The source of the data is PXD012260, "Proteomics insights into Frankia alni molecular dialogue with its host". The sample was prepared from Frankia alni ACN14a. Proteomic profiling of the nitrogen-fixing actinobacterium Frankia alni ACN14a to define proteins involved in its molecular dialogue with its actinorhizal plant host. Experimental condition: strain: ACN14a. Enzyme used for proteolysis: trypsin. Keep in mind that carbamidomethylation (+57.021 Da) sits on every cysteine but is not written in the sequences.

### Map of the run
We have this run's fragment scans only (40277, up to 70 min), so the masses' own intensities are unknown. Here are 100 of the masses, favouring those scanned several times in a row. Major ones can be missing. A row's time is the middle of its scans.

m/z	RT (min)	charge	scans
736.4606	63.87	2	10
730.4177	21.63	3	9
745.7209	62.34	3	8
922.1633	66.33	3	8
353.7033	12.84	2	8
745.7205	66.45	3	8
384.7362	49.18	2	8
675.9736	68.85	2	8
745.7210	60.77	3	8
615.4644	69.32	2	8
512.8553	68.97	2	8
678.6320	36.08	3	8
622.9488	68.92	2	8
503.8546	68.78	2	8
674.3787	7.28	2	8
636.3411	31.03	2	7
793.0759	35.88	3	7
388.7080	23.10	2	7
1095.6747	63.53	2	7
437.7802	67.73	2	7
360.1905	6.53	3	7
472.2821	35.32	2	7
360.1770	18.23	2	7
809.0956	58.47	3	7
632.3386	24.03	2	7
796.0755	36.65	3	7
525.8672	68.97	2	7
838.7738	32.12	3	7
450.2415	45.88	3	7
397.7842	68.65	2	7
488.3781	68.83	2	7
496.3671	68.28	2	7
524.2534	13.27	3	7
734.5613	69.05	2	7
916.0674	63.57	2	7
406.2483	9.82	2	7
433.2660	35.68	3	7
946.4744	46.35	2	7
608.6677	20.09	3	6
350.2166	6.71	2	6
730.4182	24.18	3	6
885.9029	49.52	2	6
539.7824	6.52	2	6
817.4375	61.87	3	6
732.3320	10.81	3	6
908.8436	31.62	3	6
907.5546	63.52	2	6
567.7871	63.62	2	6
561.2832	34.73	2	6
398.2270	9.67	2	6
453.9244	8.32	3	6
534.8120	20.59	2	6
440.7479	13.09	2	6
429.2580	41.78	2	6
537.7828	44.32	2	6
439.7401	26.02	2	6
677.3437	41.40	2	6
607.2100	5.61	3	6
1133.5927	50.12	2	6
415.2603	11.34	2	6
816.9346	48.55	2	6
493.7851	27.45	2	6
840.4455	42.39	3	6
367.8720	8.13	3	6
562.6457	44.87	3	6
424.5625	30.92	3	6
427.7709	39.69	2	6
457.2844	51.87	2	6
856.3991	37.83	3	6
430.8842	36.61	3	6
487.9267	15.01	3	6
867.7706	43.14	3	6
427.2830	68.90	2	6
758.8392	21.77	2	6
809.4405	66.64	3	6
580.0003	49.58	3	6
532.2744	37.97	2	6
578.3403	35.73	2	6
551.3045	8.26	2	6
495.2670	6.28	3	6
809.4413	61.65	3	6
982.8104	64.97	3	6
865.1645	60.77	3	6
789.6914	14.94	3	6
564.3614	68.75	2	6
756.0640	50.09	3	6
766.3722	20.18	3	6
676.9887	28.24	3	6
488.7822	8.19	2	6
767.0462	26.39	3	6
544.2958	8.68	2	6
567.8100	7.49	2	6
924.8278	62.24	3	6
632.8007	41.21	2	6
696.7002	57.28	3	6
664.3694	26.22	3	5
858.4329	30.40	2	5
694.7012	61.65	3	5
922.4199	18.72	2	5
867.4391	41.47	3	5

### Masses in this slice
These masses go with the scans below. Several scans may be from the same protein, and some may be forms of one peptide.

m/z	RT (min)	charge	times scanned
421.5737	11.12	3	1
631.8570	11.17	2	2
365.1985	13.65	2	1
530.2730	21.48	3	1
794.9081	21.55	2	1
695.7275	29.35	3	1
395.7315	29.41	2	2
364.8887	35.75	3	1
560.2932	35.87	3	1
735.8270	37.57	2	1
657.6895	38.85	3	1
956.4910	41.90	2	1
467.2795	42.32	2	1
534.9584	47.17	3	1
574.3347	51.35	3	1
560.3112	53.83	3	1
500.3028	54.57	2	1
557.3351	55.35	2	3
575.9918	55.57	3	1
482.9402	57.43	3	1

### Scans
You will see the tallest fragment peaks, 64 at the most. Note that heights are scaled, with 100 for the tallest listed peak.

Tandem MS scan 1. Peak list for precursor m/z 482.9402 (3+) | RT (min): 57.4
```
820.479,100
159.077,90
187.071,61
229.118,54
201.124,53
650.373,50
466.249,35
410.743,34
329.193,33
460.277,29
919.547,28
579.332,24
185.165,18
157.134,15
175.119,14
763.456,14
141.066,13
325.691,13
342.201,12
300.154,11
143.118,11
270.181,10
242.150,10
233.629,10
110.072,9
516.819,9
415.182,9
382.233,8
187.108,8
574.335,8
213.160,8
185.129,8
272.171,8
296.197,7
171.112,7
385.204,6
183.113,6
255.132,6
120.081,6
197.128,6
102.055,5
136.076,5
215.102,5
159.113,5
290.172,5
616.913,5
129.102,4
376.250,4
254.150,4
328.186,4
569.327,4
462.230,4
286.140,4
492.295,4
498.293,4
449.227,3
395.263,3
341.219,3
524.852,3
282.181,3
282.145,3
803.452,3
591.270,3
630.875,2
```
Identified fragments: 110.072 imm(H) | 143.118 int(GL-28) | 157.134 int(AL-28) | 159.077 a2 | 171.112 int(GL) | 175.119 y1 | 185.129 int(AL) | 185.165 int(LV-28) | 187.071 b2 | 201.124 int(LD-28) | 213.160 int(LV) | 229.118 int(LD) | 233.629 y4^2+ | 242.150 int(GLA) | 270.181 int(LVG) | 272.171 y2 | 282.145 b3-18 | 290.172 y5^2+ | 300.154 b3 | 325.691 y6^2+ | 328.186 int(DLV) | 329.193 y3 | 341.219 int(VGLA) | 342.201 int(LDL) | 382.233 y7^2+ | 410.743 y8^2+ | 415.182 b4 | 449.227 y4-17 | 460.277 y9^2+ | 466.249 y4 | 516.819 y10^2+ | 574.335 y11^2+ | 579.332 y5 | 630.875 y12^2+ | 650.373 y6 | 763.456 y7 | 803.452 y8-17 | 820.479 y8 | 919.547 y9
Best hit: DALDLVGLALHGPR
Estimated probability: 99%

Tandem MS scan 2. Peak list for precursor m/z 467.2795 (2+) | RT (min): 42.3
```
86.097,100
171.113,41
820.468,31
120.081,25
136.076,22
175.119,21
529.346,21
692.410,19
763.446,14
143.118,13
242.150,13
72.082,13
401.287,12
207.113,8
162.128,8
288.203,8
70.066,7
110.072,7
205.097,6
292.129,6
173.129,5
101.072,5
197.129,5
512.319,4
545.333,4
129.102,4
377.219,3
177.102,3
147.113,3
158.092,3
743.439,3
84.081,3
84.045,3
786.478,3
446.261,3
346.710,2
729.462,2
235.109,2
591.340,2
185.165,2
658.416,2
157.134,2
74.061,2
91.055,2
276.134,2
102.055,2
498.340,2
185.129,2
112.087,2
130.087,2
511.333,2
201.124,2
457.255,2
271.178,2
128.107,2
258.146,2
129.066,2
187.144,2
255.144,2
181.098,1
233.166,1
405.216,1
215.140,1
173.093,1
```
Identified fragments: 84.045 imm(Q-17) | 86.097 imm(L/I) | 101.072 imm(Q) | 112.087 imm(R-17) | 129.066 int(GA) | 136.076 imm(Y) | 143.118 a2 | 158.092 y1-17 | 171.113 b2 | 175.119 y1 | 207.113 int(AY-28) | 235.109 int(AY) | 242.150 b3 | 271.178 y2-17 | 288.203 y2 | 292.129 int(YQ) | 346.710 y5^2+ | 377.219 a4 | 401.287 y3 | 405.216 b4 | 511.333 y4-18 | 512.319 y4-17 | 529.346 y4 | 692.410 y5 | 763.446 y6 | 820.468 y7
Best hit: LGAYQLLR
Estimated probability: 99%

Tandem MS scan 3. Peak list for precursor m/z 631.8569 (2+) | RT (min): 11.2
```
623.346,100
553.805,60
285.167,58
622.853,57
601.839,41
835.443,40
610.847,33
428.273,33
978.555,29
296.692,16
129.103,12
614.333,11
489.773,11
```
Identified fragments: 285.167 b3 | 428.273 y3 | 489.773 y9^2+ | 622.853 precursor-18^2+ | 623.346 precursor-17^2+ | 835.443 b9 | 978.555 y9
Best hit: GARPPAAVDRPR
Estimated probability: 60%

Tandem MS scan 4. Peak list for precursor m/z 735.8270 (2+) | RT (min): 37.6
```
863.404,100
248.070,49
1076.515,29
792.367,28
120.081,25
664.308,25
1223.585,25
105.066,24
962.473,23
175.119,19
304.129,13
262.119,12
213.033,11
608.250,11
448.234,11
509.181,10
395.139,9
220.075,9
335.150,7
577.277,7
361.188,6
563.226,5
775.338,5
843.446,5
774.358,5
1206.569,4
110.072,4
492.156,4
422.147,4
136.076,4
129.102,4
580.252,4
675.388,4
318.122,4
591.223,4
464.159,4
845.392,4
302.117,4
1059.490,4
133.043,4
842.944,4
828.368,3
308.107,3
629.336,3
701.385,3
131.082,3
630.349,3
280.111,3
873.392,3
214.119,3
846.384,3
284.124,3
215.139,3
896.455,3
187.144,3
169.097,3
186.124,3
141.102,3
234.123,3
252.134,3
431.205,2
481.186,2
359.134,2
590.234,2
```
Identified fragments: 120.081 imm(F) | 133.043 imm(C(cam)) | 175.119 y1 | 186.124 int(NV-28) | 214.119 int(NV) | 220.075 a2 | 234.123 int(FN-28) | 248.070 b2 | 262.119 int(FN) | 280.111 int(CF-28) | 308.107 int(CF) | 318.122 y2-17 | 335.150 y2 | 361.188 int(FNV) | 395.139 b3 | 422.147 int(CFN) | 431.205 y3-17 | 448.234 y3 | 481.186 a4 | 492.156 b4-17 | 509.181 b4 | 577.277 y4 | 580.252 a5 | 590.234 b5-18 | 591.223 b5-17 | 608.250 b5 | 664.308 y5 | 774.358 y6-18 | 775.338 y6-17 | 792.367 y6 | 845.392 y7-18 | 846.384 y7-17 | 863.404 y7 | 962.473 y8 | 1059.490 y9-17 | 1076.515 y9 | 1223.585 y10
Best hit: SCFNVAQSELCR
Estimated probability: 99%

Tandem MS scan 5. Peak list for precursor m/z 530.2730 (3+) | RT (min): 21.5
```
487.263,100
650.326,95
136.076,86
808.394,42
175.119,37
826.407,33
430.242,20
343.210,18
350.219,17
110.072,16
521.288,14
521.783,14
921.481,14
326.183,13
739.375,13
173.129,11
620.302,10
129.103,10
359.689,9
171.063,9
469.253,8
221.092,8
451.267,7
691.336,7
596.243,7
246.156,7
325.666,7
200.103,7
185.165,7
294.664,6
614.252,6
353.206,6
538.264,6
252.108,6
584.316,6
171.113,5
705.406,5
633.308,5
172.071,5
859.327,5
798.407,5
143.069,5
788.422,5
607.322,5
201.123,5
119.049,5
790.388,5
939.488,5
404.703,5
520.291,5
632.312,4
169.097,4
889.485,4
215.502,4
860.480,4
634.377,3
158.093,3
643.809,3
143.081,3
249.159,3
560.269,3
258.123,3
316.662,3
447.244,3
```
Identified fragments: 110.072 imm(H) | 136.076 imm(Y) | 158.093 y1-17 | 169.097 int(PA) | 173.129 int(SI-28) | 175.119 y1 | 185.165 a2 | 201.123 int(SI) | 221.092 int(YG) | 246.156 y2 | 316.662 y6-18^2+ | 325.666 y6^2+ | 326.183 y3-17 | 343.210 y3 | 350.219 b3 | 404.703 b9-18^2+ | 430.242 y4 | 451.267 b4 | 469.253 y5-18 | 487.263 y5 | 520.291 b5-18 | 607.322 b6-18 | 620.302 y13^2+ | 632.312 y6-18 | 650.326 y6 | 739.375 b8 | 798.407 a9 | 808.394 b9-18 | 826.407 b9 | 921.481 b10-18 | 939.488 b10
Best hit: VIHTSSGGSIYGSPAR
Estimated probability: 99%

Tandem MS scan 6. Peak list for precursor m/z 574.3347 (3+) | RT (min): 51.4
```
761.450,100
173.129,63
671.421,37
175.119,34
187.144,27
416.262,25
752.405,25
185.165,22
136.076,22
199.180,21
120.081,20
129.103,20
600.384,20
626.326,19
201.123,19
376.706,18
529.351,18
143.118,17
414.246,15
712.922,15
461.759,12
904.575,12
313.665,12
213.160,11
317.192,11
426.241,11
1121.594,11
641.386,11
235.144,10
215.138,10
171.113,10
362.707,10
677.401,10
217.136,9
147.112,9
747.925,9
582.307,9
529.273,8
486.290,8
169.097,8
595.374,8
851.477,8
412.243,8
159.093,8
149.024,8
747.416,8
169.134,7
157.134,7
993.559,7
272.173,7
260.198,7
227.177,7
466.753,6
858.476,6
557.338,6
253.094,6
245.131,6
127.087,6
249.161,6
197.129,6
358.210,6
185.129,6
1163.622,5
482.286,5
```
Identified fragments: 129.103 y1-18 | 147.112 y1 | 199.180 a2 | 227.177 b2 | 260.198 y2 | 412.243 b7^2+ | 486.290 y4 | 557.338 y5 | 641.386 y11^2+ | 747.416 y13^2+ | 747.925 y13^2+ isotope
Best hit: LIPDIRDQVIAPELK with an M+1 precursor
Estimated probability: 55%
Not ruled out: LIPDIRDQ[+0.9840]VIAPELK (10%)

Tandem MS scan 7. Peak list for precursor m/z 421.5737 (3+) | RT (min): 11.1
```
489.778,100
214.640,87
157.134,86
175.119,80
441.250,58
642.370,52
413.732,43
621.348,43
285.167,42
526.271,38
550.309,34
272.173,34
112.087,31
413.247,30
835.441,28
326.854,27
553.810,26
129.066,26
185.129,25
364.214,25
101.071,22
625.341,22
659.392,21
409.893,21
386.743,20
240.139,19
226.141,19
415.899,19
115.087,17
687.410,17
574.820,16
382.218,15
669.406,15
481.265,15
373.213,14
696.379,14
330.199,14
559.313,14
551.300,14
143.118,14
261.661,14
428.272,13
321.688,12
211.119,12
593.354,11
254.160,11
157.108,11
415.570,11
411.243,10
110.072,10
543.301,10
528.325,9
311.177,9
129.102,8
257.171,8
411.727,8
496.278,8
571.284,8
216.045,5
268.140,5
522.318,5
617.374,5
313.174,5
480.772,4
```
Identified fragments: 101.071 a2 | 112.087 imm(R-17) | 129.066 b2 | 157.108 y1-18 | 175.119 y1 | 214.640 y3^2+ | 240.139 b5^2+ | 254.160 y2-18 | 257.171 a3 | 268.140 b3-17 | 272.173 y2 | 285.167 b3 | 311.177 b7^2+ | 313.174 y5-17^2+ | 321.688 y5^2+ | 326.854 y9^3+ | 382.218 b4 | 411.243 y3-17 | 415.570 precursor-18^3+ | 415.899 precursor-17^3+ | 428.272 y3 | 441.250 y8^2+ | 480.772 y9-18^2+ | 481.265 y9-17^2+ | 489.778 y9^2+ | 496.278 b10^2+ | 522.318 a6 | 526.271 y4-17 | 543.301 y4 | 550.309 b6 | 559.313 y10-17^2+ | 593.354 a7 | 621.348 b7 | 625.341 y5-17 | 642.370 y5 | 696.379 y6-17 | 835.441 b9
Best hit: GARPPAAVDRPR
Estimated probability: 99%

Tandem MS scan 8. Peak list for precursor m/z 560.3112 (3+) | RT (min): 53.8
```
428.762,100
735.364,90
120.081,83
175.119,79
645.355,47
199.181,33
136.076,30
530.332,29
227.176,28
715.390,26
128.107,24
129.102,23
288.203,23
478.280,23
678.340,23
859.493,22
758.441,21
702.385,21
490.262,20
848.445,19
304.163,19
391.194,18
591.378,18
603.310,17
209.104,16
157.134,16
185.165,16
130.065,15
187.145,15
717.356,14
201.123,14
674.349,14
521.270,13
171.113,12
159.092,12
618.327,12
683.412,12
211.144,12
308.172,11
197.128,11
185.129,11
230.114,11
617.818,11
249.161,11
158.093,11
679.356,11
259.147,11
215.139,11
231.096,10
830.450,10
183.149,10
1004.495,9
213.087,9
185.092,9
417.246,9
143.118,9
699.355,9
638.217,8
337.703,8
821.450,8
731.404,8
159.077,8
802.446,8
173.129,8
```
Identified fragments: 120.081 imm(F) | 158.093 y1-17 | 175.119 y1 | 199.181 a2 | 227.176 b2 | 230.114 int(TGA) | 391.194 y3 | 490.262 y4 | 678.340 y6 | 683.412 b8 | 717.356 y7-18 | 735.364 y7 | 848.445 y8
Best hit: ILVTGAAGFIGSTVTDR with an M+1 precursor
Estimated probability: 99%

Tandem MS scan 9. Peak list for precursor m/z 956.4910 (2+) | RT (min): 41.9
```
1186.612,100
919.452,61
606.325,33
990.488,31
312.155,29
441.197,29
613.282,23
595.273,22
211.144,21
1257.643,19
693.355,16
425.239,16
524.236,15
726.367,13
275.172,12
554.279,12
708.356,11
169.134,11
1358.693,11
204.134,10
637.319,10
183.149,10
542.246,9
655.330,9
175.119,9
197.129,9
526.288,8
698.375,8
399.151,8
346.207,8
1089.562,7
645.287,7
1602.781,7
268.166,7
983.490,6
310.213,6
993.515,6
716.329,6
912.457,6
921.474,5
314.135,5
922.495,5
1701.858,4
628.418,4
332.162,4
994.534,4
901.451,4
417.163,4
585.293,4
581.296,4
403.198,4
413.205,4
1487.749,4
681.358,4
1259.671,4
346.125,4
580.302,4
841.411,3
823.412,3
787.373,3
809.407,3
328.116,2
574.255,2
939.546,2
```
Identified fragments: 169.134 int(PV-28) | 183.149 a2 | 197.129 int(PV) | 204.134 y2 | 211.144 b2 | 268.166 int(APV) | 275.172 y3 | 310.213 b3 | 312.155 int(PVD) | 314.135 int(PES) | 328.116 int(DET-18) | 332.162 int(PYA) | 346.125 int(DET) | 346.207 y4 | 403.198 int(PYAA) | 417.163 int(DETA) | 425.239 b4 | 441.197 int(PVDE) | 526.288 a5 | 542.246 int(PVDET) | 554.279 b5 | 574.255 int(PESPY) | 581.296 int(PVAPES) | 585.293 y12-17^2+ | 606.325 y6 | 613.282 int(PVDETA) | 637.319 b6-18 | 645.287 int(PESPYA) | 655.330 b6 | 693.355 y7 | 698.375 a7 | 708.356 b7-18 | 726.367 b7 | 823.412 b8 | 901.451 y9-18 | 919.452 y9 | 922.495 b9 | 990.488 y10 | 993.515 b10 | 1089.562 y11 | 1186.612 y12 | 1257.643 y13 | 1358.693 y14 | 1487.749 y15 | 1602.781 y16
Best hit: LPVDETAPVAPESPYAAGK
Estimated probability: 99%

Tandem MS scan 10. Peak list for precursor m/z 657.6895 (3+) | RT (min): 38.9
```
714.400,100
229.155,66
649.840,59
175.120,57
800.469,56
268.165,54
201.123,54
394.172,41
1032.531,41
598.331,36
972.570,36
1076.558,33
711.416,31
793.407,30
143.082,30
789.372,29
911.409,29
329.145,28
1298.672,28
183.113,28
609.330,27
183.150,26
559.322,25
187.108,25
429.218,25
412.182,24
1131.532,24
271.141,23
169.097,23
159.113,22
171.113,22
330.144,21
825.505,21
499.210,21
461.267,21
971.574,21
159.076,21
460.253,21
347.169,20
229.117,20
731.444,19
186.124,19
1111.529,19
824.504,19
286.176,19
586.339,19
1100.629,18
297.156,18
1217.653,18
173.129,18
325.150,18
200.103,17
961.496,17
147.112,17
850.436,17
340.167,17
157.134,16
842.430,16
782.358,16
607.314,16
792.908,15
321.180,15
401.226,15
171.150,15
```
Identified fragments: nothing assigned
Best hit: none found
Several fragments fit a peptide of similar m/z: AAAGAFILHSGLGK, 2+, precursor 656.87. Ions: 143.082 b2 | 147.112 y1 | 271.141 b4 | 598.331 y6 | 711.416 y7 | 824.504 y8 | 971.574 y9

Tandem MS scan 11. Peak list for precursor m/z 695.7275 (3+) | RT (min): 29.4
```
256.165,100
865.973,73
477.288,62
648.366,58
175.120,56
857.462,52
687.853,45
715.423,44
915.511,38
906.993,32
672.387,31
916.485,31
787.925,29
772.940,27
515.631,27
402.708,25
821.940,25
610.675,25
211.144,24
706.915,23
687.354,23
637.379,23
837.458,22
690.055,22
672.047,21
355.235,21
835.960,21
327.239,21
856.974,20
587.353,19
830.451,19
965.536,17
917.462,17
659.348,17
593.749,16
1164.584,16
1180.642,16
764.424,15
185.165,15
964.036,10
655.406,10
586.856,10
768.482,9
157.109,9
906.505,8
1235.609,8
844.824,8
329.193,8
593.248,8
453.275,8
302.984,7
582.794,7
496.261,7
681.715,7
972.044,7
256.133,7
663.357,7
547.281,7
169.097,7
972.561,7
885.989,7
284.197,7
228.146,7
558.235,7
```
Identified fragments: 157.109 y1-18 | 169.097 int(PA) | 175.120 y1 | 228.146 int(AR) | 256.165 b3 | 284.197 int(ALV) | 327.239 a4 | 329.193 y3 | 355.235 b4 | 453.275 y8^2+ | 586.856 y11^2+ | 610.675 y17^3+ | 648.366 y18^3+ | 655.406 y6 | 659.348 b13^2+ | 672.047 y19^3+ | 672.387 y19^3+ isotope | 690.055 precursor-17^3+ | 706.915 y13-17^2+ | 715.423 y13^2+ | 764.424 y14-17^2+ | 768.482 y7 | 772.940 y14^2+ | 821.940 y15-17^2+ | 830.451 y15^2+ | 856.974 y16-18^2+ | 857.462 y16-17^2+ | 865.973 y16^2+ | 906.505 y17-18^2+ | 906.993 y17-17^2+ | 915.511 y17^2+ | 972.044 y18^2+ | 1180.642 b12
Best hit: AALVADDTRPAVHLVARPGR
Estimated probability: 99%

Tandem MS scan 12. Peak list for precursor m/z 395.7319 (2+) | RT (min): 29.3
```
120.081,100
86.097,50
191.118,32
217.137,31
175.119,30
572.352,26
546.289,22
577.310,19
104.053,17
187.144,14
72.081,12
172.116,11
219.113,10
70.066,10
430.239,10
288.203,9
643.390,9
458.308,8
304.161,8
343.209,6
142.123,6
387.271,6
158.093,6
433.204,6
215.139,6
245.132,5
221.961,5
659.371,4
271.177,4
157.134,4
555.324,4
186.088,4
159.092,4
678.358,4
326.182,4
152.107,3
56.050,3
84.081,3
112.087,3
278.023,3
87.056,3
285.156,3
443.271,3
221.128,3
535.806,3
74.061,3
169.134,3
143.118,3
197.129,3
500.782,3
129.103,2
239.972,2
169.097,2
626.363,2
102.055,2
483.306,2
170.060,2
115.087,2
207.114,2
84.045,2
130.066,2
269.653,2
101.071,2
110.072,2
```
Identified fragments: 72.081 imm(V) | 86.097 imm(L/I) | 87.056 imm(N) | 112.087 imm(R-17) | 120.081 imm(F) | 158.093 y1-17 | 175.119 y1 | 186.088 int(AN) | 191.118 a2 | 219.113 b2 | 271.177 y2-17 | 285.156 int(NAV) | 288.203 y2 | 387.271 y3 | 458.308 y4 | 555.324 y5-17 | 572.352 y5 | 626.363 y6-17 | 643.390 y6
Best hit: FANAVLR
Estimated probability: 99%
Probable second peptide in the scan: LTFSPAR, 2+, precursor 396.22. Ions: 215.139 b2 | 343.209 y3 | 430.239 y4 | 546.289 b5 | 577.310 y5 | 678.358 y6

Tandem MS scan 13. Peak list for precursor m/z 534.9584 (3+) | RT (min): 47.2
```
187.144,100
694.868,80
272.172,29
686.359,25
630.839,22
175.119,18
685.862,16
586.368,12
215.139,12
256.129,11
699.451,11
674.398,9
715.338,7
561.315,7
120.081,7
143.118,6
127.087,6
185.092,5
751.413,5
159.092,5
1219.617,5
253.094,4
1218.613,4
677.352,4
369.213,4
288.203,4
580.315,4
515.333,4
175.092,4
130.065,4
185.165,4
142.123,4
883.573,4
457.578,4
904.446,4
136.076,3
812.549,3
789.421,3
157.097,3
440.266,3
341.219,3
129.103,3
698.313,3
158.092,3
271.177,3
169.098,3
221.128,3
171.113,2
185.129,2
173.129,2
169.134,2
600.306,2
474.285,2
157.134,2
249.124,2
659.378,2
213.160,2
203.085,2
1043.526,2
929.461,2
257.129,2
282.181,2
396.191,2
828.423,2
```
Identified fragments: 158.092 y1-17 | 159.092 imm(W) | 175.119 y1 | 187.144 a2 | 215.139 b2 | 271.177 y2-17 | 288.203 y2 | 474.285 y3 | 561.315 y4 | 580.315 y9^2+ | 630.839 y10^2+ | 674.398 y5 | 685.862 y11-18^2+ | 686.359 y11-17^2+ | 694.868 y11^2+ | 751.413 y12^2+ | 789.421 y6 | 904.446 y7 | 929.461 b8 | 1043.526 y8-17
Best hit: TIQTVRDDISWLR
Estimated probability: 99%
Probable second peptide in the scan: SPALIAVVAAR, 2+, precursor 534.33. Ions: 185.092 b2 | 256.129 b3 | 369.213 b4 | 515.333 y5 | 586.368 y6 | 699.451 y7 | 883.573 y9

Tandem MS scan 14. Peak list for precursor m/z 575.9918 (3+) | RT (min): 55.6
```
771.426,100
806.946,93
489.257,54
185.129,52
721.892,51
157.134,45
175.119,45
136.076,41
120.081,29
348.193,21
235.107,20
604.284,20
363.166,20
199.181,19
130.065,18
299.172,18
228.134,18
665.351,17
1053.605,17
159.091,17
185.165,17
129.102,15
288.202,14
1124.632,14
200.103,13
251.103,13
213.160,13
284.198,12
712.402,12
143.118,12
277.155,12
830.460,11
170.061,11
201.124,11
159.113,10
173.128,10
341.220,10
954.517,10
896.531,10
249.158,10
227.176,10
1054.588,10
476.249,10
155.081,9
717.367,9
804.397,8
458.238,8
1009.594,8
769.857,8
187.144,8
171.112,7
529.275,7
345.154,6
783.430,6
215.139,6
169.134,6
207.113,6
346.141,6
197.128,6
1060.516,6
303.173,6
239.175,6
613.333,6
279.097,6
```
Identified fragments: 143.118 int(AV-28) | 157.134 a2 | 159.091 imm(W) | 171.112 int(AV) | 175.119 y1 | 185.129 b2 | 185.165 int(VL-28) | 199.181 int(LL-28) | 213.160 int(VL) | 227.176 int(LL) | 284.198 b3 | 489.257 y3 | 604.284 y4 | 665.351 y10^2+ | 712.402 b12^2+ | 717.367 y5 | 721.892 y11^2+ | 771.426 y12^2+ | 806.946 y13^2+ | 830.460 y6 | 896.531 b8 | 1009.594 b9 | 1060.516 y8
Best hit: IAVLLRDDLLDWQR
Estimated probability: 99%

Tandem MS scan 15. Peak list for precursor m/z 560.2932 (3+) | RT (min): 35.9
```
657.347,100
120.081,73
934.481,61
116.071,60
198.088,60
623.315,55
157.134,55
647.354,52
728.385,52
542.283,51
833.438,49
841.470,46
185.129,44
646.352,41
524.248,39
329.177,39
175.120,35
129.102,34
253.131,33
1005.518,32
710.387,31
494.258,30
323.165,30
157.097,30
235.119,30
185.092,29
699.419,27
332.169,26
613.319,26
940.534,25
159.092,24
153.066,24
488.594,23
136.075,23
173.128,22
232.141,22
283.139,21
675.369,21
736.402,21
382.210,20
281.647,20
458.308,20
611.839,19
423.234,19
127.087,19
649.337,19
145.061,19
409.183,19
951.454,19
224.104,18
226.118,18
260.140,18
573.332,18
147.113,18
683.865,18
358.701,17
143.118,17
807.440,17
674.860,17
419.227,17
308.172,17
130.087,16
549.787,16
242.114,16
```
Identified fragments: 116.071 y1 | 145.061 b2 | 198.088 b3-18 | 224.104 int(PSG-18) | 235.119 y2-18 | 242.114 int(PSG) | 253.131 y2 | 283.139 int(PGGA) | 308.172 int(HGL) | 329.177 y6^2+ | 382.210 int(PGGAV) | 423.234 y4 | 488.594 y16^3+ | 542.283 int(PHGLH) | 611.839 y13^2+ | 657.347 y6 | 674.860 y15-18^2+ | 683.865 y15^2+ | 728.385 y7 | 841.470 y8 | 940.534 y9
Best hit: GSAPSGPGGAVLAPHGLHP
Estimated probability: 99%

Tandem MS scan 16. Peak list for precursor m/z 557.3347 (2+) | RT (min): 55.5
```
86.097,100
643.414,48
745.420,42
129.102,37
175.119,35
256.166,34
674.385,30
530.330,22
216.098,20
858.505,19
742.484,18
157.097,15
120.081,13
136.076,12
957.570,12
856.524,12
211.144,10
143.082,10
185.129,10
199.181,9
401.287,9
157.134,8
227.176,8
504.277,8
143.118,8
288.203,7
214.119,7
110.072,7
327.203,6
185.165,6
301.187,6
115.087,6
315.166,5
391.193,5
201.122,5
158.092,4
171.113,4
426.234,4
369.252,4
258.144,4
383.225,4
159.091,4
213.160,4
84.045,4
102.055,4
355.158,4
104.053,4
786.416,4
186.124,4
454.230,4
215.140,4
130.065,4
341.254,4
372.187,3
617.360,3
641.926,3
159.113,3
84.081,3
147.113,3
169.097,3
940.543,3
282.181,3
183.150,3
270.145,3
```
Identified fragments: 86.097 imm(L/I) | 115.087 a2 | 143.082 b2 | 143.118 int(GL-28) | 157.134 int(AL-28) | 158.092 y1-17 | 171.113 int(GL) | 175.119 y1 | 185.129 int(AL) | 199.181 int(LL-28) | 215.140 int(LT) | 227.176 int(LL) | 256.166 b3 | 341.254 a4 | 369.252 b4 | 391.193 y3 | 504.277 y4 | 617.360 y5 | 674.385 y6 | 745.420 y7 | 858.505 y8
Best hit: AALLAGLLTDR
Estimated probability: 99%
Probable second peptide in the scan: GVTNVLEILR, 2+, precursor 557.34. Ions: 157.097 b2 | 258.144 b3 | 288.203 y2 | 372.187 b4 | 401.287 y3 | 530.330 y4 | 643.414 y5 | 742.484 y6 | 856.524 y7 | 957.570 y8

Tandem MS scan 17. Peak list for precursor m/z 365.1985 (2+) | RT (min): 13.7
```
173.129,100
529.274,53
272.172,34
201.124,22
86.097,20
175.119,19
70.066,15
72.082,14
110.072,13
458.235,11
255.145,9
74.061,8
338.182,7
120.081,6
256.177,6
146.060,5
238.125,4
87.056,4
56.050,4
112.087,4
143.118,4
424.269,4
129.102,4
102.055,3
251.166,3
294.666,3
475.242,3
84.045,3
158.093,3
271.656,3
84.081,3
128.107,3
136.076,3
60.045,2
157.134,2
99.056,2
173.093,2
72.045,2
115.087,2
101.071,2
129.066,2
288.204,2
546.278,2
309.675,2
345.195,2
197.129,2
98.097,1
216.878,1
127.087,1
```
Identified fragments: 60.045 a1 | 70.066 imm(P) | 84.045 imm(E-18) | 86.097 imm(L/I) | 101.071 int(AG-28) | 102.055 imm(E) | 112.087 imm(R-17) | 129.066 int(AG) | 158.093 y1-17 | 173.129 a2 | 175.119 y1 | 201.124 b2 | 255.145 y2-17 | 272.172 y2 | 458.235 y4 | 529.274 y5
Best hit: SLAGEPR
Estimated probability: 95%

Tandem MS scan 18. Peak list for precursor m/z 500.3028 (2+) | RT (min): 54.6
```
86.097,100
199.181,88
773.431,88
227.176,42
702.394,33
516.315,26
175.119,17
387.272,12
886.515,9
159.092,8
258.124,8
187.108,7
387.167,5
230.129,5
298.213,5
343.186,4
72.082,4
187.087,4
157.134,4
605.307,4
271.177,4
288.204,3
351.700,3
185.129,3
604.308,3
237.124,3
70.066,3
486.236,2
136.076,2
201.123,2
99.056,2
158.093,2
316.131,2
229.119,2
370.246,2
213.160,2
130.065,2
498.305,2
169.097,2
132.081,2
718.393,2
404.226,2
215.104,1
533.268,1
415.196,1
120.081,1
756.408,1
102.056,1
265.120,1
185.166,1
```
Identified fragments: 72.082 imm(V) | 86.097 imm(L/I) | 102.056 imm(E) | 157.134 int(LA-28) | 158.093 y1-17 | 159.092 imm(W) | 175.119 y1 | 185.129 int(LA) | 185.166 int(VL-28) | 199.181 a2 | 201.123 int(EV-28) | 213.160 int(VL) | 227.176 b2 | 229.119 int(EV) | 230.129 int(AW-28) | 258.124 int(AW) | 271.177 y2-17 | 288.204 y2 | 298.213 b3 | 316.131 int(WE) | 343.186 y5-17^2+ | 351.700 y5^2+ | 370.246 y3-17 | 387.167 int(AWE) | 387.272 y3 | 415.196 int(WEV) | 486.236 int(AWEV) | 498.305 y4-18 | 516.315 y4 | 702.394 y5 | 756.408 y6-17 | 773.431 y6 | 886.515 y7
Best hit: LLAWEVLR
Estimated probability: 99%

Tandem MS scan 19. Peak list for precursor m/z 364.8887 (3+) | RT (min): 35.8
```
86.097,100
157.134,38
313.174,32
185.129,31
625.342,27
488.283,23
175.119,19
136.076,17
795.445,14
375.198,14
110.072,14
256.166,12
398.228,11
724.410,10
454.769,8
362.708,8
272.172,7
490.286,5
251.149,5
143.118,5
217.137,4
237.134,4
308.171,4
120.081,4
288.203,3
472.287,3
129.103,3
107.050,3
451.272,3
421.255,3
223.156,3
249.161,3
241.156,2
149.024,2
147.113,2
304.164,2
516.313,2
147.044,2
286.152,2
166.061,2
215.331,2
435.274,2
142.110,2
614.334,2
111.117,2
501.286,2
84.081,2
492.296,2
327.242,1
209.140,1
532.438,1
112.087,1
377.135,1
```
Identified fragments: 86.097 imm(L/I) | 110.072 imm(H) | 112.087 imm(R-17) | 157.134 a2 | 175.119 y1 | 185.129 b2 | 209.140 int(VH-28) | 223.156 int(HL-28) | 237.134 int(VH) | 251.149 int(HL) | 256.166 int(ALA) | 286.152 y2-18 | 304.164 y2 | 308.171 int(AVH) | 313.174 y5^2+ | 362.708 y6^2+ | 375.198 y3 | 398.228 y7^2+ | 421.255 int(LAVH) | 454.769 y8^2+ | 488.283 y4 | 490.286 y9^2+ | 625.342 y5 | 724.410 y6 | 795.445 y7
Best hit: IALAVHLAER
Estimated probability: 99%

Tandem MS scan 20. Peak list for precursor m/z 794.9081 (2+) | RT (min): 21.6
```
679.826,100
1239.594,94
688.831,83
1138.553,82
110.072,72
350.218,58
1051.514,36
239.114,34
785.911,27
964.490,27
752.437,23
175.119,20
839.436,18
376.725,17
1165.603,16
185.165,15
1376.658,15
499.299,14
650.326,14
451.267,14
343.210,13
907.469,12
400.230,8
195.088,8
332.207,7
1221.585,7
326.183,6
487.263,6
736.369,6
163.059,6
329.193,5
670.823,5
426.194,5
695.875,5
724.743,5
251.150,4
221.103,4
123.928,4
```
Same neutral mass as scan 5, at another charge and at about the same time. Recurring here: scan 5's b3, b4, y1, y3, y5 and y6.
Identified fragments: 110.072 imm(H) | 175.119 y1 | 185.165 a2 | 221.103 int(HT-18) | 239.114 int(HT) | 251.150 int(IH) | 326.183 y3-17 | 332.207 b3-18 | 343.210 y3 | 350.218 b3 | 451.267 b4 | 487.263 y5 | 650.326 y6 | 679.826 y14-18^2+ | 688.831 y14^2+ | 736.369 y15-18^2+ | 785.911 precursor-18^2+ | 907.469 y9 | 964.490 y10 | 1051.514 y11 | 1138.553 y12 | 1221.585 y13-18 | 1239.594 y13 | 1376.658 y14
Best hit: VIHTSSGGSIYGSPAR
Estimated probability: 99%

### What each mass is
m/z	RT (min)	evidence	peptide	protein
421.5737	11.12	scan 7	GARPPAAVDRPR	SAM-dependent MTase RsmB/NOP-type domain-containing protein (Q0RF90)
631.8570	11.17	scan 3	GARPPAAVDRPR (uncertain)	SAM-dependent MTase RsmB/NOP-type domain-containing protein (Q0RF90), if the peptide is right
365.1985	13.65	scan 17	SLAGEPR	SAM-dependent MTase RsmB/NOP-type domain-containing protein (Q0RF90)
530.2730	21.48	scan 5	VIHTSSGGSIYGSPAR	UDP-glucose 4-epimerase (UDP-galactose 4-epimerase) (Q0RD41)
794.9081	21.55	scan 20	VIHTSSGGSIYGSPAR	UDP-glucose 4-epimerase (UDP-galactose 4-epimerase) (Q0RD41)
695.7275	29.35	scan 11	AALVADDTRPAVHLVARPGR	SAM-dependent MTase RsmB/NOP-type domain-containing protein (Q0RF90)
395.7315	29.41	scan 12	FANAVLR	SAM-dependent MTase RsmB/NOP-type domain-containing protein (Q0RF90)
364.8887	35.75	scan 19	IALAVHLAER	UDP-glucose 4-epimerase (UDP-galactose 4-epimerase) (Q0RD41)
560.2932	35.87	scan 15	GSAPSGPGGAVLAPHGLHP	Integral membrane protein (Q0RBJ8)
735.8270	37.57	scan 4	SCFNVAQSELCR	recR
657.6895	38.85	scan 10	unknown	-
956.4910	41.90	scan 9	LPVDETAPVAPESPYAAGK	UDP-glucose 4-epimerase (UDP-galactose 4-epimerase) (Q0RD41)
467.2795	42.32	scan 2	LGAYQLLR	SAM-dependent MTase RsmB/NOP-type domain-containing protein (Q0RF90)
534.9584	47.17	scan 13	TIQTVRDDISWLR	Integral membrane protein (Q0RBJ8)
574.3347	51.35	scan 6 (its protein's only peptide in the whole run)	LIPDIRDQVIAPELK with an M+1 precursor (uncertain)	metK, if the peptide is right (rests on one peptide)
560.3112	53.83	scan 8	ILVTGAAGFIGSTVTDR with an M+1 precursor	UDP-glucose 4-epimerase (UDP-galactose 4-epimerase) (Q0RD41)
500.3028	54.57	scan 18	LLAWEVLR	SAM-dependent MTase RsmB/NOP-type domain-containing protein (Q0RF90)
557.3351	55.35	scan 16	AALLAGLLTDR	SAM-dependent MTase RsmB/NOP-type domain-containing protein (Q0RF90)
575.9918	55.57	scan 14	IAVLLRDDLLDWQR	DUF2000 domain-containing protein (Q0RN89)
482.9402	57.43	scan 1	DALDLVGLALHGPR	DUF2000 domain-containing protein (Q0RN89)

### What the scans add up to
- Scans 1 and 14: 2 peptides of DUF2000 domain-containing protein (FRAAL2351, Q0RN89). These scans cover residues 18-31 and 120-133 of its 147 residues.
- Scans 2, 7, 11, 12, 16, 17 and 18: 7 peptides of SAM-dependent MTase RsmB/NOP-type domain-containing protein (FRAAL5224, Q0RF90). These scans cover residues 11-30, 99-106, 133-139, 196-215, 298-308 and 350-356 of its 497 residues. Scan 3 may belong here too.
- Scans 5, 8, 9, 19 and 20: 4 peptides of UDP-glucose 4-epimerase (UDP-galactose 4-epimerase) (FRAAL6008, Q0RD41). These scans cover residues 3-19, 116-150 and 279-288 of its 317 residues.
- Scans 13 and 15: 2 peptides of Integral membrane protein (FRAAL6563, Q0RBJ8). These scans cover residues 105-117 and 152-170 of its 170 residues.